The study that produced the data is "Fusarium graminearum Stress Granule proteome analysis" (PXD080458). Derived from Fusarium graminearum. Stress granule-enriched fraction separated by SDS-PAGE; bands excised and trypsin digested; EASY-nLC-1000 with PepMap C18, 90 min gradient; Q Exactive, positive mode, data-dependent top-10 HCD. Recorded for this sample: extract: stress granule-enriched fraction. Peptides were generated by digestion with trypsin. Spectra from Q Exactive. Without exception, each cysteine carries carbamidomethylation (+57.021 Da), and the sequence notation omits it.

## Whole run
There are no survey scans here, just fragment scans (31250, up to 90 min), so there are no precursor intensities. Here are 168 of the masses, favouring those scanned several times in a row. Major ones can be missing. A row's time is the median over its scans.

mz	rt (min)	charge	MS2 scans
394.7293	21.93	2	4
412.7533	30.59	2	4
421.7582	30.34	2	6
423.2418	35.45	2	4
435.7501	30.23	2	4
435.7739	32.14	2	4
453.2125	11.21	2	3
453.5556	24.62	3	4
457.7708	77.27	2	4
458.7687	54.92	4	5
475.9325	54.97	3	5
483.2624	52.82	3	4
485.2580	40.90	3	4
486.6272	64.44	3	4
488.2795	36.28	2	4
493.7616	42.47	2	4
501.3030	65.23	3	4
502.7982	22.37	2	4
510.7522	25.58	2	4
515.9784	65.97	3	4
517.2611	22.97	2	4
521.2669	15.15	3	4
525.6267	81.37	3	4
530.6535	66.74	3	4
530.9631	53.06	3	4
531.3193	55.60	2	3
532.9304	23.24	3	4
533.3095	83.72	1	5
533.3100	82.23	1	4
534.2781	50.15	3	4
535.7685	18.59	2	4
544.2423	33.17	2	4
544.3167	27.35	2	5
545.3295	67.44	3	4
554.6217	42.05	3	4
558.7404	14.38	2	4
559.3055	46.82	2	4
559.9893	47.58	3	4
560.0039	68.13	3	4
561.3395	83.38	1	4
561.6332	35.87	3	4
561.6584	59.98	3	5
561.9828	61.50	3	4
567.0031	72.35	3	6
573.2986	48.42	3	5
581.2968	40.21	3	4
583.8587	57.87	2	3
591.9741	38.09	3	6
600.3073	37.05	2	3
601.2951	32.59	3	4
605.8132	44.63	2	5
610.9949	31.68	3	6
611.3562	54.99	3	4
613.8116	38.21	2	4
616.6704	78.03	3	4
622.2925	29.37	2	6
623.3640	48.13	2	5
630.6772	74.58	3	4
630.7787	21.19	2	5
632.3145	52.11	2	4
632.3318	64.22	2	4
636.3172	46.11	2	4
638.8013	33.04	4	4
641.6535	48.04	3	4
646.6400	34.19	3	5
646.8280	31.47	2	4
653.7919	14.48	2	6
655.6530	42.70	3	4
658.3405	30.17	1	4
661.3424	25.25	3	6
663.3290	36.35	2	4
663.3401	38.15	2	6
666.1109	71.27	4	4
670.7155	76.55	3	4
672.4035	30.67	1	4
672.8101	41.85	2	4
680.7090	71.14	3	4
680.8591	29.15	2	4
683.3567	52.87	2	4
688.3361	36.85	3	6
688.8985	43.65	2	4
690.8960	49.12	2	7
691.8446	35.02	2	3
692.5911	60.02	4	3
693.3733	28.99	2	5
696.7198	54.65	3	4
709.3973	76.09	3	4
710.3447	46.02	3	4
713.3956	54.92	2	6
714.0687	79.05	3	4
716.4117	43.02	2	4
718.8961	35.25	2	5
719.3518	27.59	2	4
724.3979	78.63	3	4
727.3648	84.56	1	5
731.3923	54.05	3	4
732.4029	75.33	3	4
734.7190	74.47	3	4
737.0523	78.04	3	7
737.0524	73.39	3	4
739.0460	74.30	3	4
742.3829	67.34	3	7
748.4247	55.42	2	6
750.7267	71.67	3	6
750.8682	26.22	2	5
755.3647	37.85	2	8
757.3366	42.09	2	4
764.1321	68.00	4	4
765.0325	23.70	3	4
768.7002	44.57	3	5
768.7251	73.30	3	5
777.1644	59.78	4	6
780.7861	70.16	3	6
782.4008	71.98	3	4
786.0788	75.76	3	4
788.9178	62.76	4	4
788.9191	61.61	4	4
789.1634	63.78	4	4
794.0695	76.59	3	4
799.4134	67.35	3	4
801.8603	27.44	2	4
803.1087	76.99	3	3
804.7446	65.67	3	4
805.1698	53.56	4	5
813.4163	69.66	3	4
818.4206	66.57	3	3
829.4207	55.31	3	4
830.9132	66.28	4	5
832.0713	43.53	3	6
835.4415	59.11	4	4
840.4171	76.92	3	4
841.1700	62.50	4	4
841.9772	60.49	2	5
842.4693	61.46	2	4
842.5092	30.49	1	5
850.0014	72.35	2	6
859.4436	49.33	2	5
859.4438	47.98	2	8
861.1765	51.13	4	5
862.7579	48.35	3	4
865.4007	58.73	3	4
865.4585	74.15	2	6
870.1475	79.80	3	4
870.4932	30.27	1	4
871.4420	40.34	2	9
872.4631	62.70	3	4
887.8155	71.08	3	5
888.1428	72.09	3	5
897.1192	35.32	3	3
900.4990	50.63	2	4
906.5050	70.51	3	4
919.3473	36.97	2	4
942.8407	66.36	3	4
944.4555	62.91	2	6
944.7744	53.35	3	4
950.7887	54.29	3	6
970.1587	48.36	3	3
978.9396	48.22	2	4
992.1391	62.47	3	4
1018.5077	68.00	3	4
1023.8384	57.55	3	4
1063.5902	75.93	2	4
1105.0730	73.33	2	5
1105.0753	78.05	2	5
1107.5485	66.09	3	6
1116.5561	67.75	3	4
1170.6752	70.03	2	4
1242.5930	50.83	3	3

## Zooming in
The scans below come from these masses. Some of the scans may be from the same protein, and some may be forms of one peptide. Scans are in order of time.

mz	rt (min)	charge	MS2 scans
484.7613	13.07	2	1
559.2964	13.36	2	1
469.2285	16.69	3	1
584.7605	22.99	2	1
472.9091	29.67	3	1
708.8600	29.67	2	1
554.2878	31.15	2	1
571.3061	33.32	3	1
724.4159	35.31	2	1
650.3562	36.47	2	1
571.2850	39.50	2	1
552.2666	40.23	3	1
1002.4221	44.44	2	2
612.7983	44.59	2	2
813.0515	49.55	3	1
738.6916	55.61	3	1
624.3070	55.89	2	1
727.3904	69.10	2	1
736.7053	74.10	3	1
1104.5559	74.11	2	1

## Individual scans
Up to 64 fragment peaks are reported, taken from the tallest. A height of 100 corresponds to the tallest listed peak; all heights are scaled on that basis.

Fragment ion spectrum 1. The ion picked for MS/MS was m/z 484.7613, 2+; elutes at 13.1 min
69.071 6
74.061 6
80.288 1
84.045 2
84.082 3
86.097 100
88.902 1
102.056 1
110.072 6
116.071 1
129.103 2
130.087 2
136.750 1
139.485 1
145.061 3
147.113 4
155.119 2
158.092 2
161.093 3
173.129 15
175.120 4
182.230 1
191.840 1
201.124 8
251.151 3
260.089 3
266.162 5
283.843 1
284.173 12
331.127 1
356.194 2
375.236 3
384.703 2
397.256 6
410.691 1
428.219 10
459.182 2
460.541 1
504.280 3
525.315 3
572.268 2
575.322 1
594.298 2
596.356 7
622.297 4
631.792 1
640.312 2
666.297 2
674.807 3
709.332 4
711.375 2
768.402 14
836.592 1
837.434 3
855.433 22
Best candidate: ISGDAQLHK, probability 99%
Peak identities: Q-17 immonium at 84.045; K-17 immonium at 84.082; L/I immonium at 86.097; H immonium at 110.072; y1-18 at 129.103; y1-17 at 130.087; int SG at 145.061; y1 at 147.113; a2 at 173.129; b2 at 201.124; int LH at 251.151; int SGD at 260.089; y2-18 at 266.162; y2 at 284.173; int SGDA at 331.127; y6^2 at 356.194; y7^2 at 384.703; y3 at 397.256; y8^2 at 428.219; y4 at 525.315; b6 at 572.268; y5 at 596.356; y6 at 711.375; y7 at 768.402; y8 at 855.433

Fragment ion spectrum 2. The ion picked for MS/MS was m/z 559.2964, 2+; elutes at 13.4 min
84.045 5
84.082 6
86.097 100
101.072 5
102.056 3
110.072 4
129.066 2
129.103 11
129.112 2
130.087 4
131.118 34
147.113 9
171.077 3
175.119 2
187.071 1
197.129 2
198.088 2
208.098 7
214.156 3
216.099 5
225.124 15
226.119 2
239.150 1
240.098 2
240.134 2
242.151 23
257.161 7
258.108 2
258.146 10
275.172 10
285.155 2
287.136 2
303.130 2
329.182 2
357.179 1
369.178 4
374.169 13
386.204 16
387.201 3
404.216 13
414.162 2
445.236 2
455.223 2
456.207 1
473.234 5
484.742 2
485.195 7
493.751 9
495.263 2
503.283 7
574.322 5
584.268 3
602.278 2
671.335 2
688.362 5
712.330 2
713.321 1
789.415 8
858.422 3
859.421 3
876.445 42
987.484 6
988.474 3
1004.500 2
Best candidate: IQSTNAVEQK, probability 99%
Peak identities: E-18 immonium at 84.045; K-17 immonium at 84.082; L/I immonium at 86.097; Q immonium at 101.072; E immonium at 102.056; y1-18 at 129.103; y1-17 at 130.087; y1 at 147.113; int QS-18 at 198.088; a2 at 214.156; int QS at 216.099; b2-17 at 225.124; int EQ-18 at 240.098; b2 at 242.151; y2-18 at 257.161; int EQ at 258.108; y2-17 at 258.146; y2 at 275.172; int NAV at 285.155; int TNA at 287.136; int STN at 303.130; b3 at 329.182; int VEQ at 357.179; int STNA at 374.169; y3-18 at 386.204; y3 at 404.216; y9-18^2 at 493.751; y4 at 503.283; y5 at 574.322; y6-17 at 671.335; y6 at 688.362; y7 at 789.415; y8-17 at 859.421; y8 at 876.445; y9-17 at 987.484; y9 at 1004.500

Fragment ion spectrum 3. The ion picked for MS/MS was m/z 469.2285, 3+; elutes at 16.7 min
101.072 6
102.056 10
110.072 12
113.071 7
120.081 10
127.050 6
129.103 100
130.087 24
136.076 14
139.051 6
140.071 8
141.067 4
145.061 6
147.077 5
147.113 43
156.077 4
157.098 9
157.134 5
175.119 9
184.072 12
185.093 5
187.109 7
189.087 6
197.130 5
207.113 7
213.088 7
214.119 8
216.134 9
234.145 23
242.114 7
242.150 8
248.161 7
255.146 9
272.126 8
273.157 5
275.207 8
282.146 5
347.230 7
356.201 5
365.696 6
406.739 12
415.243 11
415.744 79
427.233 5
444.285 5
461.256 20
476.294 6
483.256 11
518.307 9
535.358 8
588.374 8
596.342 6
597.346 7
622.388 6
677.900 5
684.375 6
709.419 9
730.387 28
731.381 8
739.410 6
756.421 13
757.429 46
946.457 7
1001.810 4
Best candidate: no peptide assigned

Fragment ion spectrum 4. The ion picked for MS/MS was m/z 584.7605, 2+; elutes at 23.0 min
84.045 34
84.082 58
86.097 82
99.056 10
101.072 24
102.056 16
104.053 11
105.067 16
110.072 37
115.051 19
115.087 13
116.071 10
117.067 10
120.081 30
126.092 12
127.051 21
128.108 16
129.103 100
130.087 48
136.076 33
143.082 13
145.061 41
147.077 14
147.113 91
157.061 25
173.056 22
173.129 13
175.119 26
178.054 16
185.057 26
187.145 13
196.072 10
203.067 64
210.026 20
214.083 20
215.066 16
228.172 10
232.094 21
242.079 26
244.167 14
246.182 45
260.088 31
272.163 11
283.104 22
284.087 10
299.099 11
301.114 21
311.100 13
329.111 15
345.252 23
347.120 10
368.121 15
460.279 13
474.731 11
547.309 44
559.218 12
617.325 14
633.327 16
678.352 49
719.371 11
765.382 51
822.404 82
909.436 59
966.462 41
Best candidate: SN(+0.98)GSGSMSDVVK, probability 95%
Peak identities: K-17 immonium at 84.082; M immonium at 104.053; int GS-28 at 117.067; int GS-18 at 127.051; y1-18 at 129.103; y1-17 at 130.087; int GS at 145.061; y1 at 147.113; int N(+0.98)G at 173.056; b2-18 at 185.057; b2 at 203.067; y2-18 at 228.172; a3 at 232.094; b3-18 at 242.079; y2 at 246.182; b3 at 260.088; b4-18 at 329.111; y3 at 345.252; b4 at 347.120; y4 at 460.279; y10-18^2 at 474.731; y5 at 547.309; y6 at 678.352; y7 at 765.382; y8 at 822.404; y9 at 909.436; y10 at 966.462

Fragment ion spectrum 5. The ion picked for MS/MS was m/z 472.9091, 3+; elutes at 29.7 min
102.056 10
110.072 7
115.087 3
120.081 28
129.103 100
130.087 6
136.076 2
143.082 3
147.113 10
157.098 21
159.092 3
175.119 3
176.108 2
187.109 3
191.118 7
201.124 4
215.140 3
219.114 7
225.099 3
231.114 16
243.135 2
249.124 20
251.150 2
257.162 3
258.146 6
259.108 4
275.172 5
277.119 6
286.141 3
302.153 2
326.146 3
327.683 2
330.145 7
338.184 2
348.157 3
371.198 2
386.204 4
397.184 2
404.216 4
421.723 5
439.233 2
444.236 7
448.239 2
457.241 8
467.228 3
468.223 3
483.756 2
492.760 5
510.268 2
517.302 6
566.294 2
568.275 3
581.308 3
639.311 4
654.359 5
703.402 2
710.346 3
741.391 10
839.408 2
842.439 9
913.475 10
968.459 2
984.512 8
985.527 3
Best candidate: GVEFAATSHLEQK, probability 99%
Peak identities: E immonium at 102.056; H immonium at 110.072; int AA-28 at 115.087; F immonium at 120.081; a2 at 129.103; y1-17 at 130.087; int AA at 143.082; y1 at 147.113; b2 at 157.098; int FA-28 at 191.118; int LE-28 at 215.140; int FA at 219.114; int SH at 225.099; int LE at 243.135; int EF-28 at 249.124; int HL at 251.150; y2-18 at 257.162; a3 at 258.146; int EF-18 at 259.108; y2 at 275.172; int EF at 277.119; b3 at 286.141; int TSH at 326.146; y5^2 at 327.683; int EFA-18 at 330.145; int SHL at 338.184; int EFA at 348.157; y6^2 at 371.198; y3-18 at 386.204; int ATSH at 397.184; y3 at 404.216; y7^2 at 421.723; int TSHL at 439.233; y8-18^2 at 448.239; y8^2 at 457.241; int SHLE at 467.228; y9-18^2 at 483.756; y9^2 at 492.760; y4 at 517.302; y10^2 at 566.294; y5 at 654.359; y6 at 741.391; y7 at 842.439; y8 at 913.475; y9 at 984.512

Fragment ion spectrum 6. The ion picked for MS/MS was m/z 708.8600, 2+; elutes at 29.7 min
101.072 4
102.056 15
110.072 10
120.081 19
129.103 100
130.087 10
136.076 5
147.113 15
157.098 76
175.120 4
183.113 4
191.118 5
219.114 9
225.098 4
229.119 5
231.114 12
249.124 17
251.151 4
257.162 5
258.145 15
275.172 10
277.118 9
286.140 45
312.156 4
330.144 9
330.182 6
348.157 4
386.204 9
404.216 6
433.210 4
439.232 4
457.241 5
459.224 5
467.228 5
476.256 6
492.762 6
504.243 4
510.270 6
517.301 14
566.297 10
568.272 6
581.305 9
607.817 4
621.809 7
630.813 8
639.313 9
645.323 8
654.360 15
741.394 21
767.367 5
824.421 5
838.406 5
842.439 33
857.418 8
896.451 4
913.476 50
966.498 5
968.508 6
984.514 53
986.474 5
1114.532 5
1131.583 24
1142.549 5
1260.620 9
Same neutral mass as scan 5, at another charge and at about the same time. Shared peaks include scan 5's y5, y6, y7, y8, y8^2, y9, y9^2 and y10^2.
Best candidate: GVEFAATSHLEQK, probability 99%
Peak identities: Q immonium at 101.072; E immonium at 102.056; H immonium at 110.072; F immonium at 120.081; a2 at 129.103; y1-17 at 130.087; y1 at 147.113; b2 at 157.098; int FA-28 at 191.118; int FA at 219.114; int SH at 225.098; int VE at 229.119; int EF-28 at 249.124; int HL at 251.151; y2-18 at 257.162; a3 at 258.145; y2 at 275.172; int EF at 277.118; b3 at 286.140; int EFA-18 at 330.144; int EFA at 348.157; y3-18 at 386.204; y3 at 404.216; b4 at 433.210; int TSHL at 439.232; y8^2 at 457.241; int SHLE at 467.228; y9^2 at 492.762; b5 at 504.243; y4 at 517.301; y10^2 at 566.297; y11-18^2 at 621.809; y11^2 at 630.813; y5 at 654.360; y6 at 741.394; y7-18 at 824.421; y7 at 842.439; y8-17 at 896.451; y8 at 913.476; y9-18 at 966.498; y9 at 984.514; y10 at 1131.583; b11 at 1142.549; y11 at 1260.620

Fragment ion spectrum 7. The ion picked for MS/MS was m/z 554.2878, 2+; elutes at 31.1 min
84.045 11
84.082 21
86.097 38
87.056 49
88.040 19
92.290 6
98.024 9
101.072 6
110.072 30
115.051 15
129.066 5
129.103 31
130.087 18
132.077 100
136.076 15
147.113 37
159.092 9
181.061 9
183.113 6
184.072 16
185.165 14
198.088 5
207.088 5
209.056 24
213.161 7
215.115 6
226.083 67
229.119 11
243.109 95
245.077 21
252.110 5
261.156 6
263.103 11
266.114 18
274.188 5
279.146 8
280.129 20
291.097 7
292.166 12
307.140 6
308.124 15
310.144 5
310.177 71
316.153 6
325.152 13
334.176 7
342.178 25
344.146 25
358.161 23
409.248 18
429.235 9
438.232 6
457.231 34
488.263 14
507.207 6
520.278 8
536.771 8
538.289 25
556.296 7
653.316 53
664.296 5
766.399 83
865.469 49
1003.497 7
Best candidate: NQVIDEVYK, probability 99%
Peak identities: E-18 immonium at 84.045; K-17 immonium at 84.082; L/I immonium at 86.097; a1 at 87.056; D immonium at 88.040; Q immonium at 101.072; y1-18 at 129.103; y1-17 at 130.087; Y immonium at 136.076; y1 at 147.113; int VI-28 at 185.165; int VI at 213.161; a2 at 215.115; b2-17 at 226.083; int ID at 229.119; b2 at 243.109; int DE at 245.077; y2-18 at 292.166; y2 at 310.177; b3-17 at 325.152; b3 at 342.178; int DEV at 344.146; int IDE at 358.161; y3 at 409.248; b4-17 at 438.232; int VIDE at 457.231; y8-18^2 at 488.263; int DEVY at 507.207; y4-18 at 520.278; y4 at 538.289; y5 at 653.316; y6 at 766.399; y7 at 865.469

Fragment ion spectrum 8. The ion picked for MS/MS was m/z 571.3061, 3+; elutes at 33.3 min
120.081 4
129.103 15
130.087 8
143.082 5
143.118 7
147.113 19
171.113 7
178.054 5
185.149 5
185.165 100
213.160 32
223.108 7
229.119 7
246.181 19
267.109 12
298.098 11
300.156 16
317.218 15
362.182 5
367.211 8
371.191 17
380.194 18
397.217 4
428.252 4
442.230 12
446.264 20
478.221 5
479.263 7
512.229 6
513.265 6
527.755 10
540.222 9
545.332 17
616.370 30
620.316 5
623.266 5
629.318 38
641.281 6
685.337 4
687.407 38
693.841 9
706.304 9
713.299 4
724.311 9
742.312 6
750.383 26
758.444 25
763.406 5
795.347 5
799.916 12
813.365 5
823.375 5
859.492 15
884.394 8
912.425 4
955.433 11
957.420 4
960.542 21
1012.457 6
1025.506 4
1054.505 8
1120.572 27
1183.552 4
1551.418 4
Best candidate: IVLEHCTTAAAVEAVK, probability 99%
Peak identities: y1-18 at 129.103; y1-17 at 130.087; int AA at 143.082; int AV-28 at 143.118; y1 at 147.113; int AV at 171.113; a2 at 185.165; b2 at 213.160; int VE at 229.119; y2 at 246.181; int EH at 267.109; int HC at 298.098; int AVE at 300.156; y3 at 317.218; int LEH-18 at 362.182; int AAVE at 371.191; int LEH at 380.194; y4-18 at 428.252; y4 at 446.264; int VLEH at 479.263; b9^2 at 513.265; int LEHC at 540.222; y5 at 545.332; y6 at 616.370; y12-18^2 at 620.316; y12^2 at 629.318; y7 at 687.407; y13^2 at 693.841; y14^2 at 750.383; y8 at 758.444; y15^2 at 799.916; y9 at 859.492; y10 at 960.542; b9 at 1025.506; y11 at 1120.572

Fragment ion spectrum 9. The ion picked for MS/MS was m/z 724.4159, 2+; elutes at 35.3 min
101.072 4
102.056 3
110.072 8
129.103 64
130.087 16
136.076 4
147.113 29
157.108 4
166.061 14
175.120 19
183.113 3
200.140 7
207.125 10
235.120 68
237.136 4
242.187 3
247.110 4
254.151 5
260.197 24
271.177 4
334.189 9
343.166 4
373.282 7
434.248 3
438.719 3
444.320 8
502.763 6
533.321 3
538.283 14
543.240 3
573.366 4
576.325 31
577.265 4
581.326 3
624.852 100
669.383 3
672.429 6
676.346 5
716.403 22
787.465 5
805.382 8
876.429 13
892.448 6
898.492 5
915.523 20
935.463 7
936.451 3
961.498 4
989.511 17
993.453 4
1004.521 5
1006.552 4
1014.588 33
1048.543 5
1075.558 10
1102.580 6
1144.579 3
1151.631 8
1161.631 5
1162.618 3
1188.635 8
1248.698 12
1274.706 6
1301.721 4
Best candidate: AKPHVQDVEALLK, probability 99%
Peak identities: Q immonium at 101.072; E immonium at 102.056; H immonium at 110.072; y1-18 at 129.103; y1-17 at 130.087; y1 at 147.113; b2-17 at 183.113; b2 at 200.140; int PH-28 at 207.125; int PH at 235.120; int HV at 237.136; y2-18 at 242.187; y2 at 260.197; int PHV at 334.189; y3 at 373.282; b4 at 434.248; y4 at 444.320; b9^2 at 502.763; b5 at 533.321; b10^2 at 538.283; y5 at 573.366; y10^2 at 576.325; y11^2 at 624.852; y6 at 672.429; int PHVQDV at 676.346; y7 at 787.465; y8-17 at 898.492; y8 at 915.523; b9 at 1004.521; y9 at 1014.588; b10 at 1075.558; y10 at 1151.631; b11 at 1188.635; y11 at 1248.698; b12 at 1301.721

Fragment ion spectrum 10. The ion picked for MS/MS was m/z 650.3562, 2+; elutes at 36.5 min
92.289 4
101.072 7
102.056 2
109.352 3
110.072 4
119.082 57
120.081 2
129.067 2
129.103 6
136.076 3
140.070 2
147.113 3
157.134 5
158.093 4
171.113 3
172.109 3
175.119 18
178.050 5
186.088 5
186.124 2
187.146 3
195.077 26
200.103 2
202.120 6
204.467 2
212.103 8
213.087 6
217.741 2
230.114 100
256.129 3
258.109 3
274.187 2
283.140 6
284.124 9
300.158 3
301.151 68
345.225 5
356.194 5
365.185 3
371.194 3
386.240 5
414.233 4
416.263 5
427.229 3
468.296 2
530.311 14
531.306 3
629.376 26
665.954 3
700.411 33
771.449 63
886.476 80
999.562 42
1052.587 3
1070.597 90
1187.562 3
Best candidate: TQALDAAVNAAVR, probability 99%
Peak identities: Q immonium at 101.072; y1-17 at 158.093; int AV at 171.113; int QA-28 at 172.109; y1 at 175.119; int NA at 186.088; int QA at 200.103; a2 at 202.120; b2-18 at 212.103; b2-17 at 213.087; b2 at 230.114; int DAA at 258.109; y2 at 274.187; b3-18 at 283.140; b3-17 at 284.124; int ALD at 300.158; b3 at 301.151; y3 at 345.225; int AAVN at 356.194; int ALDA at 371.194; a4 at 386.240; b4 at 414.233; y4 at 416.263; y5 at 530.311; y6 at 629.376; y7 at 700.411; y8 at 771.449; y9 at 886.476; y10 at 999.562; y11-18 at 1052.587; y11 at 1070.597

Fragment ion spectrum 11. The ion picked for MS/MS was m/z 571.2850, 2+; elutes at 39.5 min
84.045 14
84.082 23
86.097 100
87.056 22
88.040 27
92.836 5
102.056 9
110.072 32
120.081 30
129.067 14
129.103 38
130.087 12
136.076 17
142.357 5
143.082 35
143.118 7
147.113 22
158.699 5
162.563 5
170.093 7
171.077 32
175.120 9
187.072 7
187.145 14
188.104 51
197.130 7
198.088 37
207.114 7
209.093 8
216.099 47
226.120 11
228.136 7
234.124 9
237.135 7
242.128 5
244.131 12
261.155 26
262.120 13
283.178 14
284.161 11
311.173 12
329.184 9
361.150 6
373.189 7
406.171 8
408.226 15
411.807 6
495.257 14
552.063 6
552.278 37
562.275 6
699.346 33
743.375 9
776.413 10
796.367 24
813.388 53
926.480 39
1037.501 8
Best candidate: NTLNFGSFNK, probability 99%
Peak identities: K-17 immonium at 84.082; L/I immonium at 86.097; a1 at 87.056; F immonium at 120.081; y1-18 at 129.103; y1-17 at 130.087; y1 at 147.113; a2 at 188.104; b2-18 at 198.088; b2 at 216.099; int LN at 228.136; int NF-28 at 234.124; y2-17 at 244.131; y2 at 261.155; int NF at 262.120; b3-18 at 311.173; b3 at 329.184; int NFGS at 406.171; y3 at 408.226; y4 at 495.257; y5 at 552.278; precursor-18^2 at 562.275; y6 at 699.346; y7-17 at 796.367; y7 at 813.388; y8 at 926.480

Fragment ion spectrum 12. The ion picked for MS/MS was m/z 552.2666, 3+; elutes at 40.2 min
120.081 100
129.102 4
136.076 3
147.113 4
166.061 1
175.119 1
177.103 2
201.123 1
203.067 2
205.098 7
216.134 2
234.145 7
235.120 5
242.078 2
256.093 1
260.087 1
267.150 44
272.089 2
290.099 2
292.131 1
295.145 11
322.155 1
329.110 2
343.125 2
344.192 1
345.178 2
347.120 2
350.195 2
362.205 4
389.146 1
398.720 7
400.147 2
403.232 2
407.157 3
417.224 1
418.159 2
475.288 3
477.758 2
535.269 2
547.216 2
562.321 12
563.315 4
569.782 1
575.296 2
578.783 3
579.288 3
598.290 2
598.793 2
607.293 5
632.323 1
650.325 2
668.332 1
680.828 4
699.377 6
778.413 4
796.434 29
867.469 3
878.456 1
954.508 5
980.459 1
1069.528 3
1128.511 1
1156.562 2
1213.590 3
Best candidate: FFFGSDSAPHSLQSK, probability 99%
Peak identities: F immonium at 120.081; y1-18 at 129.102; y1 at 147.113; int FG-28 at 177.103; int SL at 201.123; int SD at 203.067; int FG at 205.098; y2-18 at 216.134; y2 at 234.145; int PH at 235.120; int GSD-18 at 242.078; int GSD at 260.087; a2 at 267.150; int SDS-18 at 272.089; int SDS at 290.099; int FGS at 292.131; b2 at 295.145; y3-18 at 344.192; y3-17 at 345.178; int GSDS at 347.120; y6^2 at 350.195; y3 at 362.205; y7^2 at 398.720; int FGSD at 407.157; y4 at 475.288; y9^2 at 477.758; y10^2 at 535.269; y5 at 562.321; y11-18^2 at 569.782; y11^2 at 578.783; y11^2 iso1 at 579.288; y12-18^2 at 598.290; y12^2 at 607.293; int PHSLQS at 650.325; y13^2 at 680.828; y6 at 699.377; y7-18 at 778.413; y7 at 796.434; y8 at 867.469; y9 at 954.508; y10 at 1069.528; y11 at 1156.562; y12 at 1213.590

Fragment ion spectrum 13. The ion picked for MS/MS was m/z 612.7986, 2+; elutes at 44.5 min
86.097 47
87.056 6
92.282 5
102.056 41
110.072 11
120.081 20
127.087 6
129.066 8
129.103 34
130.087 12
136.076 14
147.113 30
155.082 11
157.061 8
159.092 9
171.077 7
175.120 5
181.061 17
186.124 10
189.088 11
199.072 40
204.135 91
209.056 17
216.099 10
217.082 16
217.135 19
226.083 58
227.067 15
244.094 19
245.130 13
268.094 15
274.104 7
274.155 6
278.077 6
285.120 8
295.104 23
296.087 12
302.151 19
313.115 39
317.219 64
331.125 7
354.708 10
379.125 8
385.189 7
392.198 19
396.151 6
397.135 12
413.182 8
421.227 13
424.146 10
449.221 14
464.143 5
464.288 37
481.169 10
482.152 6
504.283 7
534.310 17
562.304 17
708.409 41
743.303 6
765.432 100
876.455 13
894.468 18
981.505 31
Best candidate: ENSEGPFFLGK, probability 99%
Peak identities: L/I immonium at 86.097; N immonium at 87.056; a1 at 102.056; F immonium at 120.081; int GP-28 at 127.087; y1-18 at 129.103; y1-17 at 130.087; y1 at 147.113; int GP at 155.082; y2-18 at 186.124; int SE-28 at 189.088; int SE-18 at 199.072; y2 at 204.135; a2 at 216.099; int SE at 217.082; int PF-28 at 217.135; b2-18 at 226.083; b2-17 at 227.067; b2 at 244.094; int PF at 245.130; int SEG at 274.104; int GPF at 302.151; b3-18 at 313.115; y3 at 317.219; b3 at 331.125; y6^2 at 354.708; int PFF at 392.198; int GPFF at 449.221; y4 at 464.288; int PFFLG at 562.304; y6 at 708.409; b7-18 at 743.303; y7 at 765.432; y8 at 894.468; y9 at 981.505

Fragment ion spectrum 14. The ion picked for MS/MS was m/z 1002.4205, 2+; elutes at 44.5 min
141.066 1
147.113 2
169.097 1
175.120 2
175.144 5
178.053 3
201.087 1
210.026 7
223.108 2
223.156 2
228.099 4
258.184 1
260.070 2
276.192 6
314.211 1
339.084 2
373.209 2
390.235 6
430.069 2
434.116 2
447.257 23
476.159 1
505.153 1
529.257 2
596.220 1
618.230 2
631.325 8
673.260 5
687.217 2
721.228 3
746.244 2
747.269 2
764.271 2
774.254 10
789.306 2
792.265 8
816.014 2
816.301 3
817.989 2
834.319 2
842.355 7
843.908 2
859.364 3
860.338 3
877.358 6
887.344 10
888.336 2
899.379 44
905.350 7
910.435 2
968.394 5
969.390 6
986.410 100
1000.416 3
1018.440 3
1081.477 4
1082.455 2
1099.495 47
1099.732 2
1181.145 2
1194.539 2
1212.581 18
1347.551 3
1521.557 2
Best candidate: unassigned

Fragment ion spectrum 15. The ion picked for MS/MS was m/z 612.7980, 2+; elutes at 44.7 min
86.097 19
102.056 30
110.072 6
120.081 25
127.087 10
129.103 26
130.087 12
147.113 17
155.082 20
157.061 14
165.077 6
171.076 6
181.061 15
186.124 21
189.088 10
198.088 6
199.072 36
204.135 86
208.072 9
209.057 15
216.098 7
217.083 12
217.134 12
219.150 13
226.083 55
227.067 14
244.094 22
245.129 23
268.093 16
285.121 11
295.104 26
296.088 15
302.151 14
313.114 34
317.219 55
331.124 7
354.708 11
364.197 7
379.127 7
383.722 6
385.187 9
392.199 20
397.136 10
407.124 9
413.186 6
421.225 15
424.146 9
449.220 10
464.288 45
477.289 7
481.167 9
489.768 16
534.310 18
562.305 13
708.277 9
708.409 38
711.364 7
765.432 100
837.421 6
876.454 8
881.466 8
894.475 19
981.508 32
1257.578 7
The same precursor as scan 13 and at about the same time. Recurring here: scan 13's y2, y3, y4, y6, y6^2, y7, y8 and y9.
Best candidate: ENSEGPFFLGK, probability 99%
Peak identities: L/I immonium at 86.097; a1 at 102.056; F immonium at 120.081; int GP-28 at 127.087; y1-18 at 129.103; y1-17 at 130.087; y1 at 147.113; int GP at 155.082; y2-18 at 186.124; int SE-28 at 189.088; int SE-18 at 199.072; y2 at 204.135; a2 at 216.098; int SE at 217.083; int PF-28 at 217.134; b2-18 at 226.083; b2-17 at 227.067; b2 at 244.094; int PF at 245.129; int GPF at 302.151; b3-18 at 313.114; y3 at 317.219; b3 at 331.124; y6^2 at 354.708; int PFF at 392.199; int GPFF at 449.220; y4 at 464.288; int PFFLG at 562.305; y6 at 708.409; y7 at 765.432; y8 at 894.475; y9 at 981.508

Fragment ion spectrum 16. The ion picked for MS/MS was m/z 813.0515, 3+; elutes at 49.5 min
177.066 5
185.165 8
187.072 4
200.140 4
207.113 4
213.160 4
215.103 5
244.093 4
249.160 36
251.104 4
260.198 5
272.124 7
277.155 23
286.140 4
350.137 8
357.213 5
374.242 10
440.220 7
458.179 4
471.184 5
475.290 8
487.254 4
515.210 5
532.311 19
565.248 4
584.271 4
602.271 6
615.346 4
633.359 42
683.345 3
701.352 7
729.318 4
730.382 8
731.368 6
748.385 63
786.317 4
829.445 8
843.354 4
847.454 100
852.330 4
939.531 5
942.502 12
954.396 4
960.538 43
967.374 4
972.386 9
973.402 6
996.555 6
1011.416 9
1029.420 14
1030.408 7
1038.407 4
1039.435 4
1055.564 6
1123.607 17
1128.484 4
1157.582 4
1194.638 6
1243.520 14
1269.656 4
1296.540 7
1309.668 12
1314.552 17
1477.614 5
Best candidate: YLYSSDGGEGVDAYIVDTGTNIK, probability 99%
Peak identities: int IV-28 at 185.165; int GE at 187.072; int IV at 213.160; int VD at 215.103; int GGE at 244.093; a2 at 249.160; int YS at 251.104; y2 at 260.198; int GVD at 272.124; b2 at 277.155; int EGV at 286.140; int DAY at 350.137; y3-17 at 357.213; y3 at 374.242; b3 at 440.220; y4 at 475.290; y5 at 532.311; y6-18 at 615.346; y6 at 633.359; b6 at 729.318; y7-18 at 730.382; y7 at 748.385; y8-18 at 829.445; b8 at 843.354; y8 at 847.454; b9-18 at 954.396; y9 at 960.538; b10-18 at 1011.416; b10 at 1029.420; y10 at 1123.607; b11 at 1128.484; y11 at 1194.638; b12 at 1243.520; b13-18 at 1296.540; y12 at 1309.668; b13 at 1314.552; b14 at 1477.614

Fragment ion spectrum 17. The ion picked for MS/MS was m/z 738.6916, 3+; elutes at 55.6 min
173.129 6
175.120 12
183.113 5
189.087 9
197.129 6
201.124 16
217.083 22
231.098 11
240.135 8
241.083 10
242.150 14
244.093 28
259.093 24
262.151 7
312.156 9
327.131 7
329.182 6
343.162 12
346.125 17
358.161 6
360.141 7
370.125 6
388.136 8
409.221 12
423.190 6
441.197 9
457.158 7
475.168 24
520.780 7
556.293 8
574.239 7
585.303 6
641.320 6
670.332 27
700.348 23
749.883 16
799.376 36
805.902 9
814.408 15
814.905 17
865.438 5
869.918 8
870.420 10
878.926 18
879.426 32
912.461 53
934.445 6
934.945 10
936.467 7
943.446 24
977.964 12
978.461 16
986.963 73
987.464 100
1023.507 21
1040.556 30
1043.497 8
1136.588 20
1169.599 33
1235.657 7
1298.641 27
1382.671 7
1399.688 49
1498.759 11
Best candidate: GAISEEEVTEEKLENFFSR, probability 99%
Peak identities: int IS-28 at 173.129; y1 at 175.120; int IS-18 at 183.113; int SE-28 at 189.087; int IS at 201.124; int SE at 217.083; int TE at 231.098; int EE-18 at 241.083; b3 at 242.150; int EN at 244.093; int EE at 259.093; y2 at 262.151; b4 at 329.182; int SEE at 346.125; int EEV at 358.161; int TEE at 360.141; int EEE-18 at 370.125; int EEE at 388.136; y3 at 409.221; int SEEE at 475.168; y8^2 at 520.780; y4 at 556.293; y9^2 at 585.303; y5 at 670.332; y11^2 at 700.348; y12^2 at 749.883; y6 at 799.376; y13^2 at 814.408; y13^2 iso1 at 814.905; y14-18^2 at 869.918; y14-17^2 at 870.420; y14^2 at 878.926; y14^2 iso1 at 879.426; y7 at 912.461; y15-18^2 at 934.445; y15-18^2 iso1 at 934.945; y15^2 at 943.446; y16-18^2 at 977.964; y16-18^2 iso1 at 978.461; y16^2 at 986.963; y16^2 iso1 at 987.464; y8 at 1040.556; y17^2 at 1043.497; y9 at 1169.599; y10 at 1298.641; y11-17 at 1382.671; y11 at 1399.688; y12 at 1498.759

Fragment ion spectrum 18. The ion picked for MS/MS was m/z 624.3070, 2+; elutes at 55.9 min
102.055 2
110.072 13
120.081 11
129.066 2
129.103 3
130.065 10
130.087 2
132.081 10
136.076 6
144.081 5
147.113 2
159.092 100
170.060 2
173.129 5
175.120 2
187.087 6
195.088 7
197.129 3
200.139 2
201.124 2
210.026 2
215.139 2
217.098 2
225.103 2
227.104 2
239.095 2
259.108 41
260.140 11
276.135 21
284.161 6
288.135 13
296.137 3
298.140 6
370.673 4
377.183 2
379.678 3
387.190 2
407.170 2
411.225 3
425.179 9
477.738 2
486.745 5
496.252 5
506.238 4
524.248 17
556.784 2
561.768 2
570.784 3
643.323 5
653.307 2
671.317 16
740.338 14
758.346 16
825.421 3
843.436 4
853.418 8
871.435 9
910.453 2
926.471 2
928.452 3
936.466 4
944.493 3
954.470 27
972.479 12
Best candidate: HGTEVFSLTWA, probability 99%
Peak identities: E immonium at 102.055; H immonium at 110.072; F immonium at 120.081; W immonium at 159.092; int SL-28 at 173.129; b2 at 195.088; int LT-18 at 197.129; int SL at 201.124; int LT at 215.139; int TW-28 at 260.140; y2 at 276.135; int TW at 288.135; b3 at 296.137; b7-18^2 at 370.673; y3 at 377.183; b7^2 at 379.678; int GTEV at 387.190; b4-18 at 407.170; b4 at 425.179; b9-18^2 at 477.738; b9^2 at 486.745; a5 at 496.252; b5-18 at 506.238; b5 at 524.248; b10-18^2 at 570.784; a6 at 643.323; b6-18 at 653.307; b6 at 671.317; b7-18 at 740.338; b7 at 758.346; a8 at 843.436; b8-18 at 853.418; b8 at 871.435; b9-18 at 954.470; b9 at 972.479

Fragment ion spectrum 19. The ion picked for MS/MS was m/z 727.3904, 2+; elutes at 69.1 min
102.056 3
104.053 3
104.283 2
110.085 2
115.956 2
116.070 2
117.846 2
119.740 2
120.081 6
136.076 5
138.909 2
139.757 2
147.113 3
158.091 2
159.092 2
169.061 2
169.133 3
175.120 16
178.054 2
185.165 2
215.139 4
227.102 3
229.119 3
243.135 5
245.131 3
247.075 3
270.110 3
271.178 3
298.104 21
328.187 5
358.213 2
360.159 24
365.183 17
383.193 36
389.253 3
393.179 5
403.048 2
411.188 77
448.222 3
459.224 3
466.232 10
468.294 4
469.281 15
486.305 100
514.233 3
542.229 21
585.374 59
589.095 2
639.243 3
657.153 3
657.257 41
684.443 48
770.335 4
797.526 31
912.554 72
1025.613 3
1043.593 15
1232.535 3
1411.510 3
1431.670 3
Best candidate: (-17.03)-QGELMDLVVPTIR, probability 99%
Peak identities: E immonium at 102.056; M immonium at 104.053; y1-17 at 158.091; b2 at 169.061; y1 at 175.120; int TI at 215.139; int DL at 229.119; int EL at 243.135; int LM at 245.131; int MD at 247.075; a3 at 270.110; y2-17 at 271.178; b3 at 298.104; int DLV at 328.187; int LMD at 360.159; a4 at 383.193; y3 at 389.253; b4-18 at 393.179; b4 at 411.188; y4-18 at 468.294; y4-17 at 469.281; y4 at 486.305; a5 at 514.233; b5 at 542.229; y5 at 585.374; b6-18 at 639.243; b6 at 657.257; y6 at 684.443; b7 at 770.335; y7 at 797.526; y8 at 912.554; y9 at 1043.593

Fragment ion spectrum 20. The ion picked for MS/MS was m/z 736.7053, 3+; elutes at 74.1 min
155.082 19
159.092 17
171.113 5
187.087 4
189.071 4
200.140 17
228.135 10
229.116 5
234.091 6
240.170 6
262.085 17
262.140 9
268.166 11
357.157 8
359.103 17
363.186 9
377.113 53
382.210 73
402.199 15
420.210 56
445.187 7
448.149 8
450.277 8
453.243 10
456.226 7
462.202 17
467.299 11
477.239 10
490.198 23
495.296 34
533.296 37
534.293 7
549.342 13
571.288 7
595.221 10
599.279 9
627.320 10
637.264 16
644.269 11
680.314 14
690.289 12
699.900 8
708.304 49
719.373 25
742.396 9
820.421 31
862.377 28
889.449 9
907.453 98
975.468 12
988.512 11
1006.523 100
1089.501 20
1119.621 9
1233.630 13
Best candidate: CTDIFAPGLNIVSTWIGTDK, probability 99%
Peak identities: int PG at 155.082; W immonium at 159.092; int GL at 171.113; int LN-28 at 200.140; int LN at 228.135; a2 at 234.091; b2 at 262.085; y2 at 262.140; int PGL at 268.166; b3-18 at 359.103; y3 at 363.186; b3 at 377.113; int PGLN at 382.210; y4-18 at 402.199; y4 at 420.210; a4 at 462.202; b4 at 490.198; int PGLNI at 495.296; y5 at 533.296; b5 at 637.264; b6-18 at 690.289; b6 at 708.304; y6 at 719.373; y14-17^2 at 742.396; y7 at 820.421; b8 at 862.377; y8-18 at 889.449; y8 at 907.453; b9 at 975.468; y9-18 at 988.512; y9 at 1006.523; b10 at 1089.501

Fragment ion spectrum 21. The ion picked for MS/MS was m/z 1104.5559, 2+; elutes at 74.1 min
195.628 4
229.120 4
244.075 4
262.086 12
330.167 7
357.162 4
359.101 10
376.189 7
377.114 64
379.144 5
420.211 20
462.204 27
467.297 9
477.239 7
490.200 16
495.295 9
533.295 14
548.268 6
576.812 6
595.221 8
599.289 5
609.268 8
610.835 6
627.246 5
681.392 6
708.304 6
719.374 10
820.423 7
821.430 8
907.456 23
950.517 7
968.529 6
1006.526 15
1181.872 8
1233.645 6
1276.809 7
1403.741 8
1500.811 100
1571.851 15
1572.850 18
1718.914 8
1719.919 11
Same neutral mass as scan 20, in a different charge state and at about the same time. The peaks in common include that scan's b4, b6, y4, y5, y6, y7, y8 and y9.
Best candidate: CTDIFAPGLNIVSTWIGTDK, probability 99%
Peak identities: int DI at 229.120; b2-18 at 244.075; b2 at 262.086; int TDI at 330.167; b3-18 at 359.101; int DIF at 376.189; b3 at 377.114; y4 at 420.211; a4 at 462.204; int TDIF at 477.239; b4 at 490.200; int PGLNI at 495.295; y5 at 533.295; b6 at 708.304; y6 at 719.374; y7 at 820.423; y8 at 907.456; y9 at 1006.526; y11 at 1233.645; y14 at 1500.811; y15 at 1571.851; y15 iso1 at 1572.850; y16 at 1718.914; y16 iso1 at 1719.919

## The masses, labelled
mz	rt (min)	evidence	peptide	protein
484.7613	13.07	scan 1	ISGDAQLHK	Uncharacterized protein (A0A2H3H9H9)
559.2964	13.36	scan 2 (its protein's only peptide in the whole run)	IQSTNAVEQK	DNA/pantothenate metabolism flavoprotein C-terminal domain-containing protein (A0A2H3GT88) (rests on one peptide)
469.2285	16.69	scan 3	unknown	-
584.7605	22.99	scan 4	SN(+0.98)GSGSMSDVVK	Uncharacterized protein (A0A2H3GH60)
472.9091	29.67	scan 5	GVEFAATSHLEQK	Uncharacterized protein (A0A2H3GH60)
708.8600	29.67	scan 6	GVEFAATSHLEQK	Uncharacterized protein (A0A2H3GH60)
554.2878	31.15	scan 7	NQVIDEVYK	Uncharacterized protein (A0A2H3H9H9)
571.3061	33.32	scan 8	IVLEHCTTAAAVEAVK	dihydroorotase (A0A4E9DRZ9)
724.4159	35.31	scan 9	AKPHVQDVEALLK	Uncharacterized protein (A0A2H3H9H9)
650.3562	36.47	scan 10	TQALDAAVNAAVR	Uncharacterized protein (A0A2H3GH60)
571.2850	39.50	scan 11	NTLNFGSFNK	Uncharacterized protein (A0A2H3GH60)
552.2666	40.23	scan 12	FFFGSDSAPHSLQSK	dihydroorotase (A0A4E9DRZ9)
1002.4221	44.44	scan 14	unknown	-
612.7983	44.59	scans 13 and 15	ENSEGPFFLGK	Uncharacterized protein (A0A2H3H9H9)
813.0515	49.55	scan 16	YLYSSDGGEGVDAYIVDTGTNIK	Uncharacterized protein (A0A2H3GH60)
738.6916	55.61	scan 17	GAISEEEVTEEKLENFFSR	dihydroorotase (A0A4E9DRZ9)
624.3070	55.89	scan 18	HGTEVFSLTWA	dihydroorotase (A0A4E9DRZ9)
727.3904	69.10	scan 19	(-17.03)-QGELMDLVVPTIR	dihydroorotase (A0A4E9DRZ9)
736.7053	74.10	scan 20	CTDIFAPGLNIVSTWIGTDK	Uncharacterized protein (A0A2H3GH60)
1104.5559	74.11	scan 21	CTDIFAPGLNIVSTWIGTDK	Uncharacterized protein (A0A2H3GH60)

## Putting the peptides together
- Scans 1, 7, 9, 13 and 15: 4 peptides of Uncharacterized protein (FUG_LOCUS541854, A0A2H3H9H9, Gibberella zeae). These scans cover residues 165-188 and 207-224 of its 239 residues.
- Scans 4, 5, 6, 10, 11, 16, 20 and 21: 6 peptides of Uncharacterized protein (FUG_LOCUS431538, A0A2H3GH60, Gibberella zeae). These scans cover residues 168-200, 255-279, 304-316 and 364-383 of its 533 residues.
- Scans 8, 12, 17, 18 and 19: 5 peptides of dihydroorotase (FUG_LOCUS187909, A0A4E9DRZ9, Gibberella zeae). These scans cover residues 21-33, 177-192, 246-260, 293-311 and 354-364 of its 364 residues.